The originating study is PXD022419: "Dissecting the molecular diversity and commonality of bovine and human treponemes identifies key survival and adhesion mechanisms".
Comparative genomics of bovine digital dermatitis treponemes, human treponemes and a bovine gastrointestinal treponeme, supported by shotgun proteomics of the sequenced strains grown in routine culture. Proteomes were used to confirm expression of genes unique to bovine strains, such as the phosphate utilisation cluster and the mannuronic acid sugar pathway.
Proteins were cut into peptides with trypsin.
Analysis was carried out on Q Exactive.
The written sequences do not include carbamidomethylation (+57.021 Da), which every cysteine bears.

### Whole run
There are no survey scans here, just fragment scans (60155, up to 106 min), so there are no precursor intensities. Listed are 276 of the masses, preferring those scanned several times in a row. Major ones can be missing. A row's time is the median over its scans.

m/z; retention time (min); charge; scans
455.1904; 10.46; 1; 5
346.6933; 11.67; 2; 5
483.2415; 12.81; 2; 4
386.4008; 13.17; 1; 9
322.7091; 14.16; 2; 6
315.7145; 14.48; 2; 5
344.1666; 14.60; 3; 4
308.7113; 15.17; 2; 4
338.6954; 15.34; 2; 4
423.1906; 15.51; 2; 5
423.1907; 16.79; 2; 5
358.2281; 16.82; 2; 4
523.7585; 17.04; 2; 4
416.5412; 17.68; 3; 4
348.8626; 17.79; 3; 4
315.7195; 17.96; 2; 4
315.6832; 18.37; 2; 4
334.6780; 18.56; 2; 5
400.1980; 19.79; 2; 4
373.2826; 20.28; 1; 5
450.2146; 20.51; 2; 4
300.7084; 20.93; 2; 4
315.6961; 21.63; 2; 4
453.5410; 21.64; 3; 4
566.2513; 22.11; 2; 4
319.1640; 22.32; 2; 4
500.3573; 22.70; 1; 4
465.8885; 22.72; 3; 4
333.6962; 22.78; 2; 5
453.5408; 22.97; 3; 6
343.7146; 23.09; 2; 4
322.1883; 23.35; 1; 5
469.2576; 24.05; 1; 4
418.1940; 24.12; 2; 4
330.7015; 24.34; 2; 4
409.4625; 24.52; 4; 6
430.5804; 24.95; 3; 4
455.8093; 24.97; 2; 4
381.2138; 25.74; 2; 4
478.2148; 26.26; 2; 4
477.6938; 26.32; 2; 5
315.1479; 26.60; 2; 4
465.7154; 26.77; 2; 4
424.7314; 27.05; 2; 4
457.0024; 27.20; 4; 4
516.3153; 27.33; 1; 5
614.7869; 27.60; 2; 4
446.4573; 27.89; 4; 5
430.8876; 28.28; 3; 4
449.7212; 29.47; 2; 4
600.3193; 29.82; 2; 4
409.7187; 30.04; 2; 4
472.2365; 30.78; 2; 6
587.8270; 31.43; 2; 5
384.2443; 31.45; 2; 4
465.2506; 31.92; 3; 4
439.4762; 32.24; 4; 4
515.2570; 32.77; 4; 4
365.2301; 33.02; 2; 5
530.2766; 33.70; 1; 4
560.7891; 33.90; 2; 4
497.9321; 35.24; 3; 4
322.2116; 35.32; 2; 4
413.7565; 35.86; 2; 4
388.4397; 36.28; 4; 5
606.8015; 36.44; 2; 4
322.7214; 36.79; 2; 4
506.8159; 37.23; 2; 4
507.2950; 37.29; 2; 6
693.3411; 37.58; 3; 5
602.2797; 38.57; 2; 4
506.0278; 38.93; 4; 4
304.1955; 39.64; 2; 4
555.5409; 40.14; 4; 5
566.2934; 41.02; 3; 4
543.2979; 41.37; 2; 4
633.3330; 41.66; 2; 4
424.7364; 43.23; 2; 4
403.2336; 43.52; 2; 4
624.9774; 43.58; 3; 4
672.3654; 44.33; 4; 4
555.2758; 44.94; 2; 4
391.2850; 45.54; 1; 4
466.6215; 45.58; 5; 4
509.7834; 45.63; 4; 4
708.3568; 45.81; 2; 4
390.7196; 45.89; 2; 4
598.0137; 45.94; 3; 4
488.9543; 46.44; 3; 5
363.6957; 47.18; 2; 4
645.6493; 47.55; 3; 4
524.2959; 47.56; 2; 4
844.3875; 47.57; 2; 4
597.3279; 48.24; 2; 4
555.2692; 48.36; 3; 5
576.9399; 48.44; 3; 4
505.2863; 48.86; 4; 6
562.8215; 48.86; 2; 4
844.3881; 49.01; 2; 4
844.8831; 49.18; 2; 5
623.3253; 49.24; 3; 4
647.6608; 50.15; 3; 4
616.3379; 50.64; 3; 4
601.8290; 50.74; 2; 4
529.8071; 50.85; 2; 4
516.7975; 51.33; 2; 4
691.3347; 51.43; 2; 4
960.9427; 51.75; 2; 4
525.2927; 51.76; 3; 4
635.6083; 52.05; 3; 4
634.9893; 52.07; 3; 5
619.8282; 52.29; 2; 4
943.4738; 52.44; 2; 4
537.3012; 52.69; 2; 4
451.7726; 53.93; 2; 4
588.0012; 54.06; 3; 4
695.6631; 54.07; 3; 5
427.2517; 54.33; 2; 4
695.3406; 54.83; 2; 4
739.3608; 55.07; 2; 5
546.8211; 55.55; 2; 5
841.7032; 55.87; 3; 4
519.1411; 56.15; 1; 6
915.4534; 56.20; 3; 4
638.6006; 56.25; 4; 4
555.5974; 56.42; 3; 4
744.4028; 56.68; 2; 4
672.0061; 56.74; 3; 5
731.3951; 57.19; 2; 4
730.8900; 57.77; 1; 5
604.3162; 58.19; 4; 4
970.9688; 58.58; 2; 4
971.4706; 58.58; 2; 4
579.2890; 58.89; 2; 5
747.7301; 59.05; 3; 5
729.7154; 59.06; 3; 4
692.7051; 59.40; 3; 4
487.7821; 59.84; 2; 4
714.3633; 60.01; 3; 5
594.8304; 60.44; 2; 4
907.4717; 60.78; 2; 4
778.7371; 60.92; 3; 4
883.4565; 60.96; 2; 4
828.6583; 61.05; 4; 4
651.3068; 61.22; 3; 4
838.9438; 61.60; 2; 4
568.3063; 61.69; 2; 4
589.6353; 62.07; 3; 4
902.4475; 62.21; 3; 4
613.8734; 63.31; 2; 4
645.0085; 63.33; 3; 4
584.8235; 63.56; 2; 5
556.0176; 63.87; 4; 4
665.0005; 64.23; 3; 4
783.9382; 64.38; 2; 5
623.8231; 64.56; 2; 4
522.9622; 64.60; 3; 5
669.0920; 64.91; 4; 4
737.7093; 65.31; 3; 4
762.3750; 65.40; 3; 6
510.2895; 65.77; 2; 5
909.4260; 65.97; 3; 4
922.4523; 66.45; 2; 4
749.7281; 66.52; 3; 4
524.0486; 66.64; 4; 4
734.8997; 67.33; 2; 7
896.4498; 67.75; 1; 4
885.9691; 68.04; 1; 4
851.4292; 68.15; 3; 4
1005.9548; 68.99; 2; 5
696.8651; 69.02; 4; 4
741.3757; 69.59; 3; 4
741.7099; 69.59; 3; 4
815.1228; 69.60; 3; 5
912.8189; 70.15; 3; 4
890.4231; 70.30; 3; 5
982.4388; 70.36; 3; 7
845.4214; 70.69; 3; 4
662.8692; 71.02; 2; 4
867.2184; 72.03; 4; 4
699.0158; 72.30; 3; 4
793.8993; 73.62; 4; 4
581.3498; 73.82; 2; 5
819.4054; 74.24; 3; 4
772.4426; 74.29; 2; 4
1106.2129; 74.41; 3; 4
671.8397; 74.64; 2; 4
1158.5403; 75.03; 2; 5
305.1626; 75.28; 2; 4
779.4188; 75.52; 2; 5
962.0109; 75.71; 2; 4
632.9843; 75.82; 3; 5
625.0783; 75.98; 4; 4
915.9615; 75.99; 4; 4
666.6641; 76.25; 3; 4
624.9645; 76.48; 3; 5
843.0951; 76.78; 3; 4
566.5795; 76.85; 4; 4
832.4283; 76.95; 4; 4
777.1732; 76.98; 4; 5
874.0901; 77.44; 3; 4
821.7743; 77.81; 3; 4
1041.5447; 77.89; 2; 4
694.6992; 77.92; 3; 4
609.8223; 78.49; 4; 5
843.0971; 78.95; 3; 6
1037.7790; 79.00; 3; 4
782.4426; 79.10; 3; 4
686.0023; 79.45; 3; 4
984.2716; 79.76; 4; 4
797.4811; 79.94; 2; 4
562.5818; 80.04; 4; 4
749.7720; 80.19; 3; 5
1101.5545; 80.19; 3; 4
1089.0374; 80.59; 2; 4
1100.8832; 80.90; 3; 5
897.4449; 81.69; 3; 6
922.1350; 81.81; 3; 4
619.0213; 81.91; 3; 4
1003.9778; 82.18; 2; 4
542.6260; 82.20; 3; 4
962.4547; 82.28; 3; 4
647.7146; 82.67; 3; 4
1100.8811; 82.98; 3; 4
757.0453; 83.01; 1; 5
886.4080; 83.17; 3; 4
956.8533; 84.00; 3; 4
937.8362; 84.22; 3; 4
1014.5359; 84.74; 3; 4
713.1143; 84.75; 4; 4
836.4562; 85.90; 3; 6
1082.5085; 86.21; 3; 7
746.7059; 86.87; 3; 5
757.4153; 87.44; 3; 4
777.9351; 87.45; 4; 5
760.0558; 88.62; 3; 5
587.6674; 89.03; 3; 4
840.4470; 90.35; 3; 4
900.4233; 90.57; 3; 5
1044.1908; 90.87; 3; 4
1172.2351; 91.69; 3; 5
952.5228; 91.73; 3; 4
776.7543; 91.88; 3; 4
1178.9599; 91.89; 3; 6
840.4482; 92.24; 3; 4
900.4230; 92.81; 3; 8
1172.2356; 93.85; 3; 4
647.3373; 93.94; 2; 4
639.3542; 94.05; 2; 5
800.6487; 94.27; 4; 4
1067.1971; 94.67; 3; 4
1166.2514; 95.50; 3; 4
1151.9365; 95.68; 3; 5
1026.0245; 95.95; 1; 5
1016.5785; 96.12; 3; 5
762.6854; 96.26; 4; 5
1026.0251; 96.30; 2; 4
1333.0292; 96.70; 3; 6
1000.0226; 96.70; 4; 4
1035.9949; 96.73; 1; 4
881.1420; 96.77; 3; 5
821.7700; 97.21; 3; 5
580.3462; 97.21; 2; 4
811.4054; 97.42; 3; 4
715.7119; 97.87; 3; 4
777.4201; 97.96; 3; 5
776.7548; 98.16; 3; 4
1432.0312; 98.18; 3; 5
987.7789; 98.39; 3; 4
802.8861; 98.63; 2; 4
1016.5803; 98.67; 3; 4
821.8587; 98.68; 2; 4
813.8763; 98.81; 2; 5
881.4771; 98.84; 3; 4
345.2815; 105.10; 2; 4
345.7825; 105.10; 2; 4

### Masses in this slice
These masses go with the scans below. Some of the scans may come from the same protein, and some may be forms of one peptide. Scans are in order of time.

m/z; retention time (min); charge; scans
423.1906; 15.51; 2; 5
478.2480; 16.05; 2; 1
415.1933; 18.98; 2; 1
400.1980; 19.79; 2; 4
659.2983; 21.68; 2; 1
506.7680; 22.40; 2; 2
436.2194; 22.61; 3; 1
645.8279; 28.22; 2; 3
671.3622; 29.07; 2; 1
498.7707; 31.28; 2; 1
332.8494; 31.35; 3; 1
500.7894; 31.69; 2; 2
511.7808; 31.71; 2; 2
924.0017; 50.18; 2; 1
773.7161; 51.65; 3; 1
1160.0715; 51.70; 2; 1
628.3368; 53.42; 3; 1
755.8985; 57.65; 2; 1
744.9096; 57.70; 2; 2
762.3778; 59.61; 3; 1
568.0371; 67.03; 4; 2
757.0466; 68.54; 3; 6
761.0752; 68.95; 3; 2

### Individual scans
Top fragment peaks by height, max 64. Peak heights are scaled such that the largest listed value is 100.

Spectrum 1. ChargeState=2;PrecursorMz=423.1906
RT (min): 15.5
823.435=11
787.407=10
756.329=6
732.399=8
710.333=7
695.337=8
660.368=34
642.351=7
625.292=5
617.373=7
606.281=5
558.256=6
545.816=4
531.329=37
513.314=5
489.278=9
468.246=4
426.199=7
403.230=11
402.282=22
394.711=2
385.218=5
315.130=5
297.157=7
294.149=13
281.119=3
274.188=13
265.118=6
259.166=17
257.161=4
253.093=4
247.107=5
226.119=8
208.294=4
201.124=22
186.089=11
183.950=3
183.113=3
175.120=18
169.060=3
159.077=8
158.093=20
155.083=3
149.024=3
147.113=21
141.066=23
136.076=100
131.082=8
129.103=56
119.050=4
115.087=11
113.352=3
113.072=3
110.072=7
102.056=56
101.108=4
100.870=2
Best match: ASETYM(+15.99)K
P(correct): 95%
Interpreted peaks:
136.08  immonium Y
129.10  y1-H2O
102.06  immonium E
141.07  b2-H2O
147.11  y1
294.15  y2
159.08  b2
131.08  a2
710.33  y6-CH4SO
558.26  y4
756.33  y6-H2O
101.11  immonium K
Apparently also in the isolation window: KNAEYEEVRK (3+), giving y3 402.28, y4 531.33, y5 660.37, y6 823.44

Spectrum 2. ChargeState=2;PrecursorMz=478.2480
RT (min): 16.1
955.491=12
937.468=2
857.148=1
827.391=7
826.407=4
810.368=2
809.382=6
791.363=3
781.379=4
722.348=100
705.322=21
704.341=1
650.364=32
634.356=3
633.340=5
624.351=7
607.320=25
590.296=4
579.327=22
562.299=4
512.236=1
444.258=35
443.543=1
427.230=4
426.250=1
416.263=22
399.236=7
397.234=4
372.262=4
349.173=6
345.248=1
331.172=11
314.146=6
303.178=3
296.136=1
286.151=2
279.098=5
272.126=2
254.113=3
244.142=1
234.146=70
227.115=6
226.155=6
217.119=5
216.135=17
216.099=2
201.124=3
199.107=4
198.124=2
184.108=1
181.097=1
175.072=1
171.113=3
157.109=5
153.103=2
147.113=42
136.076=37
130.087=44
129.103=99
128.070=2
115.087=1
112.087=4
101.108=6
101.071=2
Best match: RSSIYDSK
P(correct): 99%
Interpreted peaks:
722.35  b6
129.10  y1-H2O
234.15  y2
130.09  y1-NH3
147.11  y1
136.08  immonium Y
444.26  b4
607.32  b5
416.26  a4
579.33  a5
705.32  b6-NH3
216.14  y2-H2O
955.49  prec
331.17  b3
101.11  immonium K
227.12  b2-NH3
349.17  y3
809.38  b7
314.15  b3-NH3
279.10  int(YD)
217.12  y2-NH3
112.09  immonium R-NH3
427.23  b4-NH3
590.30  b5-NH3
781.38  y7-H2O
201.12  int(SI)
303.18  a3
244.14  b2
704.34  b6-H2O
426.25  b4-H2O
175.07  int(SS)
512.24  y4

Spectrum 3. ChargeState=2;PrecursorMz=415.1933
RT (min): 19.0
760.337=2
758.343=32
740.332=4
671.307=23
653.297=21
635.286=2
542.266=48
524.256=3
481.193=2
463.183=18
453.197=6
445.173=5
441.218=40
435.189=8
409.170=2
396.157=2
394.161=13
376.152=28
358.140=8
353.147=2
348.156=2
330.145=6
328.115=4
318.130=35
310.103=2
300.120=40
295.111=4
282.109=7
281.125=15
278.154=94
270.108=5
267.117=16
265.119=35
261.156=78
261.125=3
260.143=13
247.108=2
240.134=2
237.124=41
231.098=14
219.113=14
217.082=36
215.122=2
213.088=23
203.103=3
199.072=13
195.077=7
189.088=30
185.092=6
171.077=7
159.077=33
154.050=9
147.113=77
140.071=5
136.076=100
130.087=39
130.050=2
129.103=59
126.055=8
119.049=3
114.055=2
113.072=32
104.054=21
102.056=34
Against scan 1, the neutral mass is about 15.99 Da lighter. Recurring here: scan 1's b2 and y1. Shifted by that mass: scan 1's y2 to 278.15, y4 to 542.27.
Best match: ASETYMK
P(correct): 99%
Interpreted peaks:
136.08  immonium Y
278.15  y2
147.11  y1
129.10  y1-H2O
542.27  y4
237.12  int(TY-CO)
300.12  int(SET-H2O)
441.22  y3
130.09  y1-NH3
217.08  int(SE)
318.13  int(SET)
265.12  int(TY)
102.06  immonium E
159.08  b2
758.34  y6
189.09  int(SE-CO)
376.15  int(ETY-H2O)
213.09  int(ET-H2O)
671.31  y5
653.30  y5-H2O
104.05  immonium M
267.12  int(YM-CO)
231.10  int(ET)
199.07  int(SE-H2O)
394.16  int(ETY)
260.14  y2-H2O
270.11  b3-H2O
295.11  int(YM)
740.33  y6-H2O
203.10  int(ET-CO)
261.13  y2-NH3
524.26  y4-H2O
396.16  int(TYM)
481.19  int(SETY)
247.11  int(TY-H2O)

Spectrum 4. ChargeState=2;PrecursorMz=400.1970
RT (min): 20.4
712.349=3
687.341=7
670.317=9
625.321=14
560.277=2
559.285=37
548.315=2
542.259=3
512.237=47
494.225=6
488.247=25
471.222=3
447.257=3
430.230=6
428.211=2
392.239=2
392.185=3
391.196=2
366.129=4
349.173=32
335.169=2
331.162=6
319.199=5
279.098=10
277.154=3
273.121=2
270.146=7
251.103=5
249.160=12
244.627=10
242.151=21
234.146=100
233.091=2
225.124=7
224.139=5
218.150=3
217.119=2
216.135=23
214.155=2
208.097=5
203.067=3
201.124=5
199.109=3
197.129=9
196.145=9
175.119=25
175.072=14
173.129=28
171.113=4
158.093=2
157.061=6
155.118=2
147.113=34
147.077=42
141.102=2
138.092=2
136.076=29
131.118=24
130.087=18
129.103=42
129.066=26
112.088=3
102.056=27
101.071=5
Against scan 2, the neutral mass is about 156.10 Da lighter. Recurring here: scan 2's y1, y2, y3 and y4. Shifted by that mass: scan 2's b3 to 175.07 (b2 here).
Best match: SSIYDSK
P(correct): 99%
Interpreted peaks:
234.15  y2
512.24  y4
147.08  a2
129.10  y1-H2O
147.11  y1
349.17  y3
136.08  immonium Y
173.13  int(SI-CO)
216.14  y2-H2O
130.09  y1-NH3
175.07  b2
625.32  y5
249.16  int(IY-CO)
279.10  int(YD)
270.15  b3-H2O
331.16  y3-H2O
494.23  y4-H2O
157.06  b2-H2O
251.10  int(YD-CO)
201.12  int(SI)
366.13  int(YDS)
277.15  int(IY)
392.19  int(IYD)
712.35  y6
203.07  int(DS)
217.12  y2-NH3
Apparently also in the isolation window: LQAPTDR (2+), giving y1 175.12, b2 242.15, y3 391.20, y4 488.25, y5 559.29, y6 687.34

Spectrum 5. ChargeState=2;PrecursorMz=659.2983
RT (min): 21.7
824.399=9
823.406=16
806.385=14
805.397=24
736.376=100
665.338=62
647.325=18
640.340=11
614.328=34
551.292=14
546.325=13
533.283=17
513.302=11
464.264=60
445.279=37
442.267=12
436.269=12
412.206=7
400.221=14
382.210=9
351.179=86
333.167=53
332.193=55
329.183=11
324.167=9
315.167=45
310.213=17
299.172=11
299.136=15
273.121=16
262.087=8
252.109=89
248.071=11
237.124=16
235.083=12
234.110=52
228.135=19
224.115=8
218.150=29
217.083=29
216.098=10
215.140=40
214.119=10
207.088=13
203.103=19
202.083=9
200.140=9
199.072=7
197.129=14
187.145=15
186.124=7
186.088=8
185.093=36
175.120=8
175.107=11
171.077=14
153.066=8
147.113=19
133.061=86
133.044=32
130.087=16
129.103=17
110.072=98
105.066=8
Best match: HNVISNASCTTN
P(correct): 99%
Interpreted peaks:
736.38  b7
110.07  immonium H
252.11  b2
351.18  b3
133.06  y1
665.34  b6
464.26  b4
234.11  y2
315.17  int(ISN)
185.09  int(TT-H2O)
133.04  immonium C(cam)
217.08  y2-NH3
805.40  b8-H2O
203.10  int(TT)
647.33  b6-H2O
533.28  b5-H2O
823.41  b8
273.12  int(SNA)
806.39  b8-NH3
551.29  b5
235.08  b2-NH3
436.27  a4
248.07  int(SC)
175.11  int(TT-CO)
214.12  int(NV)
216.10  y2-H2O
324.17  b6-H2O++
202.08  int(SN)
262.09  int(CT)
224.12  a2
186.09  int(NA)
412.21  b8++
186.12  int(NV-CO)

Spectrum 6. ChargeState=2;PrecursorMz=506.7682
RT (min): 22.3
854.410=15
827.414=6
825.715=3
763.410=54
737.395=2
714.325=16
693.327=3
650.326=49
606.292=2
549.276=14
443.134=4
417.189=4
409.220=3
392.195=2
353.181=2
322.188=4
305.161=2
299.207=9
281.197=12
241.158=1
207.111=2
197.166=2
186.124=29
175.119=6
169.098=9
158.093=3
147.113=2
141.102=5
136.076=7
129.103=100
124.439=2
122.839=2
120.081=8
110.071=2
Best match: GKLTGM(+15.99)SFR
P(correct): 99%
Interpreted peaks:
763.41  y7-CH4SO
650.33  y6-CH4SO
186.12  b2
714.33  y6
549.28  y5-CH4SO
281.20  b3-H2O
169.10  b2-NH3
299.21  b3
120.08  immonium F
175.12  y1
827.41  y7
322.19  y2
409.22  y3
158.09  y1-NH3
305.16  y2-NH3
392.20  y3-NH3

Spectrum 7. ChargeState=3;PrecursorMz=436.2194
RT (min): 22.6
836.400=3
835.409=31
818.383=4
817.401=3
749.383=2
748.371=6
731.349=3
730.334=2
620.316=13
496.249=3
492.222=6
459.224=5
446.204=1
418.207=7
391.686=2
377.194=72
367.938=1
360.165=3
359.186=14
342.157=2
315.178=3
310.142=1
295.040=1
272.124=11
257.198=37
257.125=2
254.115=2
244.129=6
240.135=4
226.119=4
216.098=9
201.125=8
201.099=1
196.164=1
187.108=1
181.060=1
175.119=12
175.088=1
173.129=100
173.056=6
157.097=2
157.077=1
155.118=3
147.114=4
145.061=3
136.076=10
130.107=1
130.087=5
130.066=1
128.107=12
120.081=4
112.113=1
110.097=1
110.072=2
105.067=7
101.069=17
Best match: TVDGVSQKDW(+15.99)R
P(correct): 90%
Interpreted peaks:
173.13  a2
377.19  y2
835.41  y6
359.19  y2-H2O
620.32  y4
175.12  y1
272.12  int(VDG)
216.10  int(SQ)
201.13  b2
418.21  y6++
492.22  y3
244.13  int(KD)
173.06  int(DG)
748.37  y5
459.22  y7-NH3++
818.38  y6-NH3
496.25  y8++
145.06  int(DG-CO)
731.35  y5-NH3
817.40  y6-H2O
360.17  y2-NH3
157.10  int(GV)
446.20  int(KDW(+15.99))
187.11  int(VS)

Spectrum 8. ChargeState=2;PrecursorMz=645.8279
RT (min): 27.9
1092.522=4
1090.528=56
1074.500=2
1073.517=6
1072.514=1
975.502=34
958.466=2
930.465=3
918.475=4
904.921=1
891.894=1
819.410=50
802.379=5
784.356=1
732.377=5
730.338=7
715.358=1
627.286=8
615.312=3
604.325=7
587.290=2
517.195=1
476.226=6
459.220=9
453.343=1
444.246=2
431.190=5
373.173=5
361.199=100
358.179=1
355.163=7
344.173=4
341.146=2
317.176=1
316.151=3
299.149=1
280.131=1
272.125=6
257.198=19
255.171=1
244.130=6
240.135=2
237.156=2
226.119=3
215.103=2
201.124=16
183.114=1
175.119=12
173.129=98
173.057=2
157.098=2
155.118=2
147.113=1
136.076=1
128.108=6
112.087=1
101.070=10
Compared with scan 7, this peptide measures about 16.00 Da lighter. Recurring here: scan 7's b2 and y1. Moved by the same mass: scan 7's y2 to 361.20, y3 to 476.23, y4 to 604.33, y5 to 732.38, y6 to 819.41.
Best match: TVDGVSQKDWR
P(correct): 99%
Interpreted peaks:
361.20  y2
173.13  a2
1090.53  y9
819.41  y6
975.50  y8
201.12  b2
175.12  y1
101.07  immonium Q
459.22  int(SQKD)
355.16  b4-H2O
604.33  y4
272.13  int(VDG)
1073.52  y9-NH3
244.13  int(KD)
476.23  y3
802.38  y6-NH3
373.17  b4
732.38  y5
344.17  y2-NH3
918.48  y7
316.15  b3
930.47  b9
157.10  int(GV)
215.10  int(VD)
958.47  y8-NH3
173.06  int(DG)
587.29  y4-NH3
112.09  immonium R-NH3
715.36  y5-NH3
1072.51  y9-H2O
183.11  b2-H2O
358.18  y5-NH3++

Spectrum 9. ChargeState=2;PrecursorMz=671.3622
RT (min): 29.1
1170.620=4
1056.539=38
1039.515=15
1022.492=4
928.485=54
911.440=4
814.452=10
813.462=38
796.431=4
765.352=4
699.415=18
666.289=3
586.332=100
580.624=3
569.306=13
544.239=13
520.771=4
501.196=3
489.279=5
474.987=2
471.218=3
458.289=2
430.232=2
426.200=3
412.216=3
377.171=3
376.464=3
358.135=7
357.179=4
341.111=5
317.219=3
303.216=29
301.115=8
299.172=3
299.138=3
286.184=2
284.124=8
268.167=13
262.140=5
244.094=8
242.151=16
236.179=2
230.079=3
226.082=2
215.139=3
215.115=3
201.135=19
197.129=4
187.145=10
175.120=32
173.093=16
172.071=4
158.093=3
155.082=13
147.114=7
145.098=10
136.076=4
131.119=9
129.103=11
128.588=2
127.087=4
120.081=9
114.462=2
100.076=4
Best match: ATLQN(+0.98)NLPGEKR
P(correct): 95%
Interpreted peaks:
586.33  y5
928.49  y8
1056.54  y9
813.46  y7
175.12  y1
303.22  y2
699.42  y6
242.15  int(LQ)
173.09  b2
1039.52  b10
268.17  b3-H2O
155.08  b2-H2O
569.31  y5-NH3
187.15  int(TL-CO)
145.10  a2
284.12  int(PGE)
244.09  int(QN(+0.98))
358.14  int(QN(+0.98)N)
489.28  y4
197.13  int(TL-H2O)
357.18  int(LQN(+0.98))
796.43  y7-NH3
1022.49  b10-NH3
158.09  y1-NH3
230.08  int(N(+0.98)N)
215.14  int(TL)
471.22  int(LQN(+0.98)N)
286.18  y2-NH3

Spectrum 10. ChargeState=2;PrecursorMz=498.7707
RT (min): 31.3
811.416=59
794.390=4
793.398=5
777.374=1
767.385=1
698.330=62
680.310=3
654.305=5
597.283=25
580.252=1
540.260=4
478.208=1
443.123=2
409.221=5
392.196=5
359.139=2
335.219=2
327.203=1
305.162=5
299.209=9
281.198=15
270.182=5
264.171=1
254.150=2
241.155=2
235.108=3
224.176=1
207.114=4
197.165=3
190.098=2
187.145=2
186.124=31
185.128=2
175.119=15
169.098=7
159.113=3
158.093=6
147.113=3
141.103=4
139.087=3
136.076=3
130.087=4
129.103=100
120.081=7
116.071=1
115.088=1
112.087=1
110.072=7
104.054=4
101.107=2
Relative to scan 6, the neutral mass is about 16.00 Da lighter. Recurring here: scan 6's b2, b3, y1 and y3. Moved by the same mass: that scan's y6 to 698.33, y7 to 811.42.
Best match: GKLTGMSFR
P(correct): 99%
Interpreted peaks:
698.33  y6
811.42  y7
186.12  b2
597.28  y5
281.20  b3-H2O
175.12  y1
299.21  b3
169.10  b2-NH3
120.08  immonium F
158.09  y1-NH3
305.16  y2-NH3
392.20  y3-NH3
793.40  y7-H2O
409.22  y3
207.11  int(SF-CO)
540.26  y4
794.39  y7-NH3
104.05  immonium M
235.11  int(SF)
101.11  immonium K
580.25  y5-NH3
112.09  immonium R-NH3

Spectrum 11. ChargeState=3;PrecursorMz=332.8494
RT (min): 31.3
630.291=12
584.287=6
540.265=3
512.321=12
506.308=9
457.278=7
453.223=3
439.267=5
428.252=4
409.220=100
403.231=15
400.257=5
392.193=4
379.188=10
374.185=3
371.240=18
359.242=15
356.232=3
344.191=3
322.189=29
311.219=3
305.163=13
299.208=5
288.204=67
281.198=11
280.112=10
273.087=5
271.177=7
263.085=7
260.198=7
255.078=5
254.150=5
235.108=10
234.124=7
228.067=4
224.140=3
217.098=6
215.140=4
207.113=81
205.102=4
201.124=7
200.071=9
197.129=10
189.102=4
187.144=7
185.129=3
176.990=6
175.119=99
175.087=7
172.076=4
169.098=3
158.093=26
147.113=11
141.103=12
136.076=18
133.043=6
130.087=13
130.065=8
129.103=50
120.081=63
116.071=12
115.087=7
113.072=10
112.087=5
Same neutral mass as scan 10, in a different charge state and at about the same time. The peaks in common include that scan's b3, y1, y3 and y4.
Best match: GKLTGMSFR
P(correct): 99%
Interpreted peaks:
409.22  y3
175.12  y1
207.11  int(SF-CO)
120.08  immonium F
322.19  y2
158.09  y1-NH3
305.16  y2-NH3
141.10  b3-H2O++
281.20  b3-H2O
197.13  int(LT-H2O)
235.11  int(SF)
187.14  int(LT-CO)
457.28  b5
217.10  int(SF-H2O)
400.26  b4
112.09  immonium R-NH3
299.21  b3
439.27  b5-H2O
392.19  y3-NH3
215.14  int(LT)
540.27  y4
169.10  b2-NH3

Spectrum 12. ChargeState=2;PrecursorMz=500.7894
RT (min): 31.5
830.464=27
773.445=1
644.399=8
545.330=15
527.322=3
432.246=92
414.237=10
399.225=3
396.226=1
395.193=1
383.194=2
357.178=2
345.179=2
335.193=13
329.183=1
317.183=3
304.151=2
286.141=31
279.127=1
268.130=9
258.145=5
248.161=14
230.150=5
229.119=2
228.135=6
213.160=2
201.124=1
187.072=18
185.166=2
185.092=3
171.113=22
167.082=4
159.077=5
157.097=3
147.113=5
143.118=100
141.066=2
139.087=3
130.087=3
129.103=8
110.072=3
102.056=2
Best match: AVGEVLPSTK
P(correct): 99%
Interpreted peaks:
143.12  a2
432.25  y4
286.14  int(VGE)
830.46  y8
171.11  b2
187.07  int(GE)
545.33  y5
248.16  y2
335.19  y3
414.24  y4-H2O
268.13  int(VGE-H2O)
129.10  y1-H2O
644.40  y6
228.14  b3
147.11  y1
230.15  y2-H2O
159.08  int(GE-CO)
167.08  int(PS-H2O)
399.23  int(GEVL)
527.32  y5-H2O
130.09  y1-NH3
157.10  int(VG)
317.18  y3-H2O
185.09  int(PS)
102.06  immonium E
185.17  int(VL-CO)
357.18  b4
213.16  int(VL)
229.12  int(EV)
773.45  y7
201.12  int(EV-CO)
329.18  a4

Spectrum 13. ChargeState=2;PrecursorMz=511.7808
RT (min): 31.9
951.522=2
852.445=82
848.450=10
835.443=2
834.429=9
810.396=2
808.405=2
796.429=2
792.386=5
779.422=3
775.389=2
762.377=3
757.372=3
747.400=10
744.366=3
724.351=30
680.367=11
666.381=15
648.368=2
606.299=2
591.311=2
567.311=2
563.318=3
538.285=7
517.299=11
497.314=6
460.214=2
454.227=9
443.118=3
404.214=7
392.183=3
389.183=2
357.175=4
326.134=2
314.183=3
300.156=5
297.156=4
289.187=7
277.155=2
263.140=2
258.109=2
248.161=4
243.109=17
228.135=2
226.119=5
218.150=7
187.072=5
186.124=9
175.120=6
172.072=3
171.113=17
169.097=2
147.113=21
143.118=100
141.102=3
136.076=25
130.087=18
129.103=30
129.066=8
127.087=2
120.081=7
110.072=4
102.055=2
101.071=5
Best match: not identified

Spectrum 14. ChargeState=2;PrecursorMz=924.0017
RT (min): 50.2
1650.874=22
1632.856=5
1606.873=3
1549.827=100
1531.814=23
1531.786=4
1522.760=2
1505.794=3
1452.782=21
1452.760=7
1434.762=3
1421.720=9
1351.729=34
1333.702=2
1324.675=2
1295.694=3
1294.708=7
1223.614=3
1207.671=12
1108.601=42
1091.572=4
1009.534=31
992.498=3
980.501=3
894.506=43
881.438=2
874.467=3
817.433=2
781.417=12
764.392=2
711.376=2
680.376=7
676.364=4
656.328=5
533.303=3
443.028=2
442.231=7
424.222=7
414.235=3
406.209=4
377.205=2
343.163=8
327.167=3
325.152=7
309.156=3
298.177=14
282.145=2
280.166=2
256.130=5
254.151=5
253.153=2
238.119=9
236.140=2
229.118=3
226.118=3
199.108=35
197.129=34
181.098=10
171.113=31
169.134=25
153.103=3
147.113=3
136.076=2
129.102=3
Best match: VPTPTGSVVDLTFRTEK
P(correct): 99%
Interpreted peaks:
1549.83  y14
894.51  y7
1108.60  y9
199.11  int(PT)
1351.73  y12
197.13  b2
171.11  int(PT-CO)
1009.53  y8
169.13  a2
1531.81  y14-H2O
1650.87  y15
1452.78  b14-H2O
298.18  b3
781.42  y6
1207.67  y10
181.10  int(PT-H2O)
238.12  int(PTG-H2O)
343.16  int(PTGS)
1452.76  y13
442.23  int(PTGSV)
680.38  y5
1294.71  y11
1632.86  y15-H2O
256.13  int(PTG)
676.36  y12++
1091.57  y9-NH3
533.30  y4
874.47  y16++
129.10  y1-H2O
992.50  y8-NH3
229.12  int(DL)
147.11  y1
1434.76  y13-H2O
817.43  y15-NH3++
764.39  y6-NH3
280.17  b3-H2O
377.21  y3

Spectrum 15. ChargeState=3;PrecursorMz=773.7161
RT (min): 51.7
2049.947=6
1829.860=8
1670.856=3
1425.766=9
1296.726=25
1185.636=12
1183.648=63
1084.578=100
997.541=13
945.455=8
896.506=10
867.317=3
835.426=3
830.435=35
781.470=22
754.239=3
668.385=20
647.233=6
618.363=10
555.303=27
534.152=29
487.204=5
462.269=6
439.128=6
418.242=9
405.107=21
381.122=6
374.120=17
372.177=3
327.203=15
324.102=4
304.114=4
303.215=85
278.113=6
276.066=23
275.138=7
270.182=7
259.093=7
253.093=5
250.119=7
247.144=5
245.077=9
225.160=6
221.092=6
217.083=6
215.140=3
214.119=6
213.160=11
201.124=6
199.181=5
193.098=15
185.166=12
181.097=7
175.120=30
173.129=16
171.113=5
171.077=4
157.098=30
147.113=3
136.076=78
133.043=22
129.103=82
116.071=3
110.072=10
Best match: GVLGYCDEEIVSTDIIHDKR
P(correct): 99%
Interpreted peaks:
1084.58  y9
303.22  y2
129.10  a2
136.08  immonium Y
1183.65  y10
157.10  b2
175.12  y1
534.15  int(CDEE)
555.30  y4
1296.73  y11
276.07  int(CD)
781.47  y6
133.04  immonium C(cam)
405.11  int(CDE)
668.39  y5
374.12  int(DEE)
327.20  b4
193.10  int(GY-CO)
997.54  y8
185.17  int(VL-CO)
213.16  int(VL)
896.51  y7
110.07  immonium H
1425.77  y12
245.08  int(DE)
418.24  y3
1829.86  y15
270.18  b3
259.09  int(EE)
381.12  int(GYC)
217.08  int(TD)
221.09  int(GY)
2049.95  y17
439.13  int(YCD)
171.11  int(LG)
487.20  int(DEEI)
253.09  int(HD)
304.11  int(STD)
324.10  int(YC)
372.18  int(EEI)
835.43  y14++

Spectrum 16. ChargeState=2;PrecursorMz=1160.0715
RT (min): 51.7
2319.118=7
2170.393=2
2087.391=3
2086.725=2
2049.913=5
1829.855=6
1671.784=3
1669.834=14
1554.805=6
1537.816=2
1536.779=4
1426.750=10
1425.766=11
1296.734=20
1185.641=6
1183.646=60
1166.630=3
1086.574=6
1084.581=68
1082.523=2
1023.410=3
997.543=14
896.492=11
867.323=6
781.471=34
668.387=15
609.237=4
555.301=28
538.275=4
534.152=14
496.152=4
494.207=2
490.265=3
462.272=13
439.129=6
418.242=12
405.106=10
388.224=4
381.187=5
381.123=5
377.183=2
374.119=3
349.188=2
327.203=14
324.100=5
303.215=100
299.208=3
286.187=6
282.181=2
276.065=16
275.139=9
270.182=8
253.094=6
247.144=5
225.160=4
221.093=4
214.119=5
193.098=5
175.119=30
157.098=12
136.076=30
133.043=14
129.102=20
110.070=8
Same neutral mass as scan 15, at another charge and at about the same time. Recurring here: scan 15's y6, y7, y8, y9, y10, y11, y12 and y15.
Best match: GVLGYCDEEIVSTDIIHDKR
P(correct): 99%
Interpreted peaks:
303.22  y2
1084.58  y9
1183.65  y10
781.47  y6
136.08  immonium Y
175.12  y1
555.30  y4
129.10  a2
1296.73  y11
276.07  int(CD)
668.39  y5
1669.83  y14
133.04  immonium C(cam)
997.54  y8
327.20  b4
534.15  int(CDEE)
462.27  a5
418.24  y3
157.10  b2
896.49  y7
1425.77  y12
405.11  int(CDE)
110.07  immonium H
270.18  b3
253.09  int(HD)
1829.86  y15
1554.81  y13
286.19  y2-NH3
439.13  int(YCD)
381.12  int(GYC)
193.10  int(GY-CO)
381.19  int(HDK)
324.10  int(YC)
538.28  y4-NH3
221.09  int(GY)
496.15  int(GYCD)
490.27  b5
1166.63  y10-NH3
299.21  a4
374.12  int(DEE)
1023.41  b9
494.21  int(LGYC)

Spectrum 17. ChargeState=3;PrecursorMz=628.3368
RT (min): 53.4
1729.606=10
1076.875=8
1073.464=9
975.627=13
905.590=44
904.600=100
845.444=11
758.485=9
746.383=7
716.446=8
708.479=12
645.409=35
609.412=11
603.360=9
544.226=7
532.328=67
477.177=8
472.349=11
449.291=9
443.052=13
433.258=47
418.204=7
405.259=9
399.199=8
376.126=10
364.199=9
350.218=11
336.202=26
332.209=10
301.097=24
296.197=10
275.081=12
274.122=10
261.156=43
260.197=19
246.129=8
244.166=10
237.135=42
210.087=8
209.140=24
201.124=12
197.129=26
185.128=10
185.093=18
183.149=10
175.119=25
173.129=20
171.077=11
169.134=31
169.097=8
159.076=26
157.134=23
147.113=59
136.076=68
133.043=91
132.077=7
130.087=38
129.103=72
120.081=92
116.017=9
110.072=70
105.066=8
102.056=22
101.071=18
Best match: ASCTTNCLAPVVHVILK
P(correct): 70%
Next best: ASCTTNCLAPVVHVLLK 25%
I/L variants: identical fragment masses.
Interpreted peaks (first sequence):
904.60  y8
133.04  immonium C(cam)
129.10  y1-H2O
110.07  immonium H
532.33  int(PVVHV)
147.11  y1
433.26  int(PVVH)
130.09  y1-NH3
645.41  int(PVVHVI)
336.20  int(VVH)
159.08  b2
301.10  b3-H2O
260.20  y2
975.63  y9
708.48  y6
350.22  int(HVI)
472.35  y4
609.41  y5
296.20  int(PVV)
376.13  int(TNC)
449.29  int(VHVI)
477.18  int(CTTN)

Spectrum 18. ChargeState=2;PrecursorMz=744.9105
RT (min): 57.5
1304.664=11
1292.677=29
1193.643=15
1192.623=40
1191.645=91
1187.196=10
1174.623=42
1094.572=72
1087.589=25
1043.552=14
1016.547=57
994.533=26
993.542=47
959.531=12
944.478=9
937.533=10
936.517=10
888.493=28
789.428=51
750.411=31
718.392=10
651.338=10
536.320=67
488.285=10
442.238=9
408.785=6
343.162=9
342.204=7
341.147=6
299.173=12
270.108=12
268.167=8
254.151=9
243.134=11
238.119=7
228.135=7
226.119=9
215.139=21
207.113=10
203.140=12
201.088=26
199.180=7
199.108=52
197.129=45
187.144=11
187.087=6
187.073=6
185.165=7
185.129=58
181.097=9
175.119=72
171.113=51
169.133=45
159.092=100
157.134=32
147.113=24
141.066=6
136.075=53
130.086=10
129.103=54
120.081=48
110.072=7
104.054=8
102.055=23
Against scan 14, the neutral mass is about 358.18 Da lighter. Recurring here: scan 14's b2. Moved by the same mass: scan 14's y4 to 175.12 (y1 here), y7 to 536.32 (y4 here), y8 to 651.34 (y5 here), y9 to 750.41 (y6 here), y11 to 936.52 (y8 here).
Best match: VPTPTGSVVDLTFR
P(correct): 99%
Interpreted peaks:
1191.65  y11
175.12  y1
1094.57  y10
536.32  y4
120.08  immonium F
993.54  y9
169.13  a2
197.13  b2
1174.62  y11-NH3
750.41  y6
1292.68  y12
936.52  y8
651.34  y5
343.16  int(PTGS)

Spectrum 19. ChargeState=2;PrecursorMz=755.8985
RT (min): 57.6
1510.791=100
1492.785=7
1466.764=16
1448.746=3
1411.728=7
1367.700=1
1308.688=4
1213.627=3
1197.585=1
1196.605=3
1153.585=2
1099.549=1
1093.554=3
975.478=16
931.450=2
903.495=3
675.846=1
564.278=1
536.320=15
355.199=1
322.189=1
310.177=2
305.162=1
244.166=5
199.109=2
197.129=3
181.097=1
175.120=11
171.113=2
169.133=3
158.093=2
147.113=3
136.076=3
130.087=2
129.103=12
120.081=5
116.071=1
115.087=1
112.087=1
Best match: VPTPTGSVVDLTFR plus a sodium ion in place of a proton (+21.982 Da), site not determined
P(correct): 40%
Interpreted peaks:
1510.79  prec
975.48  b10
536.32  y4
175.12  y1
1411.73  y13
120.08  immonium F
1196.61  y11-NH3
169.13  a2
197.13  b2
1213.63  y11
158.09  y1-NH3
112.09  immonium R-NH3
305.16  y2-NH3
322.19  y2
1099.55  y10-NH3

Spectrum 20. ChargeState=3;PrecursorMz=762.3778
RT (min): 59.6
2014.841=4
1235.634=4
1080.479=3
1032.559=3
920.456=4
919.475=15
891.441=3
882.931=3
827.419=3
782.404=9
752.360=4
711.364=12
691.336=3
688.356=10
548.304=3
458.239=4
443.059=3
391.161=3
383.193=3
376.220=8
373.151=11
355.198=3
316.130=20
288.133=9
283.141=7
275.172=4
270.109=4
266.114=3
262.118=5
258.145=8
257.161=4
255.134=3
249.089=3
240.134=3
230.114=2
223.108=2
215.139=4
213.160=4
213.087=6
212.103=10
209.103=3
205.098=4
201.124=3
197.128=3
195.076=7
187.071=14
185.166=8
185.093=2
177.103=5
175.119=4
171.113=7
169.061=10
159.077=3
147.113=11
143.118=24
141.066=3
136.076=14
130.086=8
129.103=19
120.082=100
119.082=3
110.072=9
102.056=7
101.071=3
Best match: EGFGIETGLM(+15.99)TTIHAYTATQK
P(correct): 99%
Interpreted peaks:
120.08  immonium F
143.12  int(GI-CO)
316.13  b3-H2O
129.10  y1-H2O
136.08  immonium Y
187.07  b2
711.36  y6
373.15  b4-H2O
147.11  y1
212.10  int(TQ-H2O)
169.06  b2-H2O
110.07  immonium H
782.40  y7
258.15  y2-NH3
130.09  y1-NH3
376.22  y3
102.06  a1
171.11  int(GI)
262.12  int(GFG)
177.10  int(GF-CO)
752.36  b14++
215.14  int(TI)
257.16  y2-H2O
275.17  y2
205.10  int(GF)
391.16  b4
249.09  int(M(+15.99)T)
891.44  y16++
209.10  int(HA)
383.19  y7-NH3++
159.08  a2
691.34  y12++
197.13  int(TI-H2O)
101.07  immonium Q
882.93  y16-NH3++
548.30  y5
230.11  int(TQ)

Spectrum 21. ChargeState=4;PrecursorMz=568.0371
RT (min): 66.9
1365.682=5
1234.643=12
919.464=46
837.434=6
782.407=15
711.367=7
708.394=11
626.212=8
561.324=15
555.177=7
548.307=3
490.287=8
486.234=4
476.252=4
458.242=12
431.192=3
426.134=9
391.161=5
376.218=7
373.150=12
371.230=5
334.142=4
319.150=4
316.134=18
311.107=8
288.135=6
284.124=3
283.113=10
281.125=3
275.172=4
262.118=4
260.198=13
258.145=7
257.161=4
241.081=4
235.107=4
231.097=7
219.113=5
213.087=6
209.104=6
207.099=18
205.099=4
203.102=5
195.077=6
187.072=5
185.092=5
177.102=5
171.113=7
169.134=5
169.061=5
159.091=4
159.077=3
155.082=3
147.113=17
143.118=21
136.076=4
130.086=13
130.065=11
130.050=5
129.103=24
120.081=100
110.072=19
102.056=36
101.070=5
Compared with scan 20, the neutral mass is about 15.99 Da lighter. Recurring here: that scan's b2, b4, y1, y2, y3, y5, y6 and y7.
Best match: EGFGIETGLMTTIHAYTATQK
P(correct): 99%
Interpreted peaks:
120.08  immonium F
919.46  y8
102.06  a1
129.10  y1-H2O
143.12  int(GI-CO)
110.07  immonium H
316.13  b3-H2O
147.11  y1
782.41  y7
130.09  y1-NH3
1234.64  y11
373.15  b4-H2O
711.37  y6
258.15  y2-NH3
171.11  int(GI)
376.22  y3
231.10  int(ET)
209.10  int(HA)
213.09  int(ET-H2O)
185.09  int(TT-H2O)
1365.68  y12
169.06  b2-H2O
391.16  b4
101.07  immonium Q
187.07  b2
177.10  int(GF-CO)
203.10  int(TT)
136.08  immonium Y
486.23  b5-H2O
205.10  int(GF)
275.17  y2
262.12  int(GFG)
235.11  int(AY)
334.14  b3
257.16  y2-H2O
159.08  a2
548.31  y5

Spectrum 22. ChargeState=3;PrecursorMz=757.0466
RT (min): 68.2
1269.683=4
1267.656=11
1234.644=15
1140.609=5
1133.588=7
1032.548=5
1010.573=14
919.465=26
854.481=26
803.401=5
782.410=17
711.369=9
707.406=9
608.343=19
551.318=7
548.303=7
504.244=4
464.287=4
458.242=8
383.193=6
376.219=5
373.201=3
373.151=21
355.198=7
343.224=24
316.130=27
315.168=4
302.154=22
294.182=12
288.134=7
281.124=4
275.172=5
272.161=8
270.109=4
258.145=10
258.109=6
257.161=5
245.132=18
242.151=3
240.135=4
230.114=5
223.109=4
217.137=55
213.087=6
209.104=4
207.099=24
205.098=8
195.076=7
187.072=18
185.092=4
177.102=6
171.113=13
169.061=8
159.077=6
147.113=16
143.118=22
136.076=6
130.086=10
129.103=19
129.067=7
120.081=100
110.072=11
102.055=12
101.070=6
The same neutral mass as scan 21, in a different charge state. Shared peaks include scan 21's y1, y2, y3, y5, y6, y7, y8 and y11.
Best match: EGFGIETGLMTTIHAYTATQK
P(correct): 99%
Interpreted peaks:
120.08  immonium F
316.13  b3-H2O
919.47  y8
143.12  int(GI-CO)
373.15  b4-H2O
129.10  y1-H2O
187.07  b2
782.41  y7
147.11  y1
1234.64  y11
171.11  int(GI)
102.06  a1
110.07  immonium H
130.09  y1-NH3
258.15  y2-NH3
711.37  y6
169.06  b2-H2O
272.16  int(TGL)
205.10  int(GF)
1133.59  y10
548.30  y5
383.19  y7-NH3++
177.10  int(GF-CO)
159.08  a2
101.07  immonium Q
136.08  immonium Y
376.22  y3
257.16  y2-H2O
275.17  y2
1032.55  y9
230.11  int(TQ)
504.24  b5
209.10  int(HA)
Apparently also in the isolation window: MLGAEGVFVGSGIFK (2+), giving b2 245.13, y2 294.18, b3 302.15, y4 464.29, y5 551.32, y6 608.34, y7 707.41, y8 854.48, y10 1010.57

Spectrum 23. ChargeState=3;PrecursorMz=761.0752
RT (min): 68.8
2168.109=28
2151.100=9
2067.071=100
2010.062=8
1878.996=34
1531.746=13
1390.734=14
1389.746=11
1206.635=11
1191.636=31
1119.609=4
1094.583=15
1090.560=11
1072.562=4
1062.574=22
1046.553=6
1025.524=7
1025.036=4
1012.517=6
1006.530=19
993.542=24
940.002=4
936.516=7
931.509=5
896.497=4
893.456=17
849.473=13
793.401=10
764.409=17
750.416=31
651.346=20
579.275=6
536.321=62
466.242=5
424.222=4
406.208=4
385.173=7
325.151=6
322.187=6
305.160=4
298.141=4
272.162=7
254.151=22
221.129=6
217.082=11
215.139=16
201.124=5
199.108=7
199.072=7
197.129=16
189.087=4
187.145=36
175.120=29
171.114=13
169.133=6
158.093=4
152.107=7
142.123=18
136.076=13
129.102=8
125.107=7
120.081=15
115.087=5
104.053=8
Relative to scan 18, this peptide measures about 792.40 Da heavier. Recurring here: scan 18's y1, y4, y5, y6, y8, y9, y10 and y11.
Best match: LTGMSFRVPTPTGSVVDLTFR
P(correct): 99%
Interpreted peaks:
2067.07  y19
536.32  y4
187.15  a2
1879.00  y17
750.42  y6
1191.64  y11
175.12  y1
2168.11  y20
993.54  y9
1062.57  a10
254.15  b3-H2O
651.35  y5
215.14  b2
197.13  b2-H2O
120.08  immonium F
1094.58  y10
171.11  int(PT-CO)
849.47  y7
1090.56  b10
1389.75  y13
793.40  b7
2151.10  y20-NH3
104.05  immonium M
2010.06  y18
199.11  int(PT)
1025.52  y19-NH3++
936.52  y8
272.16  b3
322.19  y2
931.51  y17-NH3++
158.09  y1-NH3
1025.04  y19-H2O++
406.21  y3-NH3
305.16  y2-NH3
896.50  y16++
1072.56  b10-H2O
940.00  y17++

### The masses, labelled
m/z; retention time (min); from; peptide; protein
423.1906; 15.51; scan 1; ASETYM(+15.99)K; gapA
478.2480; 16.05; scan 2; RSSIYDSK; gapA
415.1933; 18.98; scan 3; ASETYMK; gapA
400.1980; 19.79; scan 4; SSIYDSK; gapA
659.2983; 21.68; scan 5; HNVISNASCTTN; gapA
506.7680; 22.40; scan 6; GKLTGM(+15.99)SFR; gapA
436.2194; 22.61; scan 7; TVDGVSQKDW(+15.99)R; gapA
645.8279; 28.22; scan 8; TVDGVSQKDWR; gapA
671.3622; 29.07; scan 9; ATLQN(+0.98)NLPGEKR; gapA
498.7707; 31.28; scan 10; GKLTGMSFR; gapA
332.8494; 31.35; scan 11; GKLTGMSFR; gapA
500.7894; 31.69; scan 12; AVGEVLPSTK; gapA
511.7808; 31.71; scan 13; unlabelled; -
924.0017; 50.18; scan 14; VPTPTGSVVDLTFRTEK; gapA
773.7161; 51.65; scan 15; GVLGYCDEEIVSTDIIHDKR; gapA
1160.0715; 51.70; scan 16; GVLGYCDEEIVSTDIIHDKR; gapA
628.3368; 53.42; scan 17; ASCTTNCLAPVVHVILK (I or L uncertain); gapA
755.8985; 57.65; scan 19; VPTPTGSVVDLTFR with a sodium ion in place of a proton (+21.982 Da); the site is not settled (only a guess); gapA, if the peptide is right
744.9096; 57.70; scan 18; VPTPTGSVVDLTFR; gapA
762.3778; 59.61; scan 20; EGFGIETGLM(+15.99)TTIHAYTATQK; gapA
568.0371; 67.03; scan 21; EGFGIETGLMTTIHAYTATQK; gapA
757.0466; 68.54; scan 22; EGFGIETGLMTTIHAYTATQK; gapA
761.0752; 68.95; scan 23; LTGMSFRVPTPTGSVVDLTFR; gapA

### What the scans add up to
- Scans 1, 2, 3, 4, 5, 6, 7, 8, 9, 10, 11, 12, 14, 15, 16, 17, 18, 20, 21, 22 and 23: 14 peptides of Glyceraldehyde-3-phosphate dehydrogenase (gapA, A0A0B7GZA6, Treponema phagedenis). These scans cover residues 155-209, 228-263 and 277-322 of its 350 residues. Scan 19 may belong here too.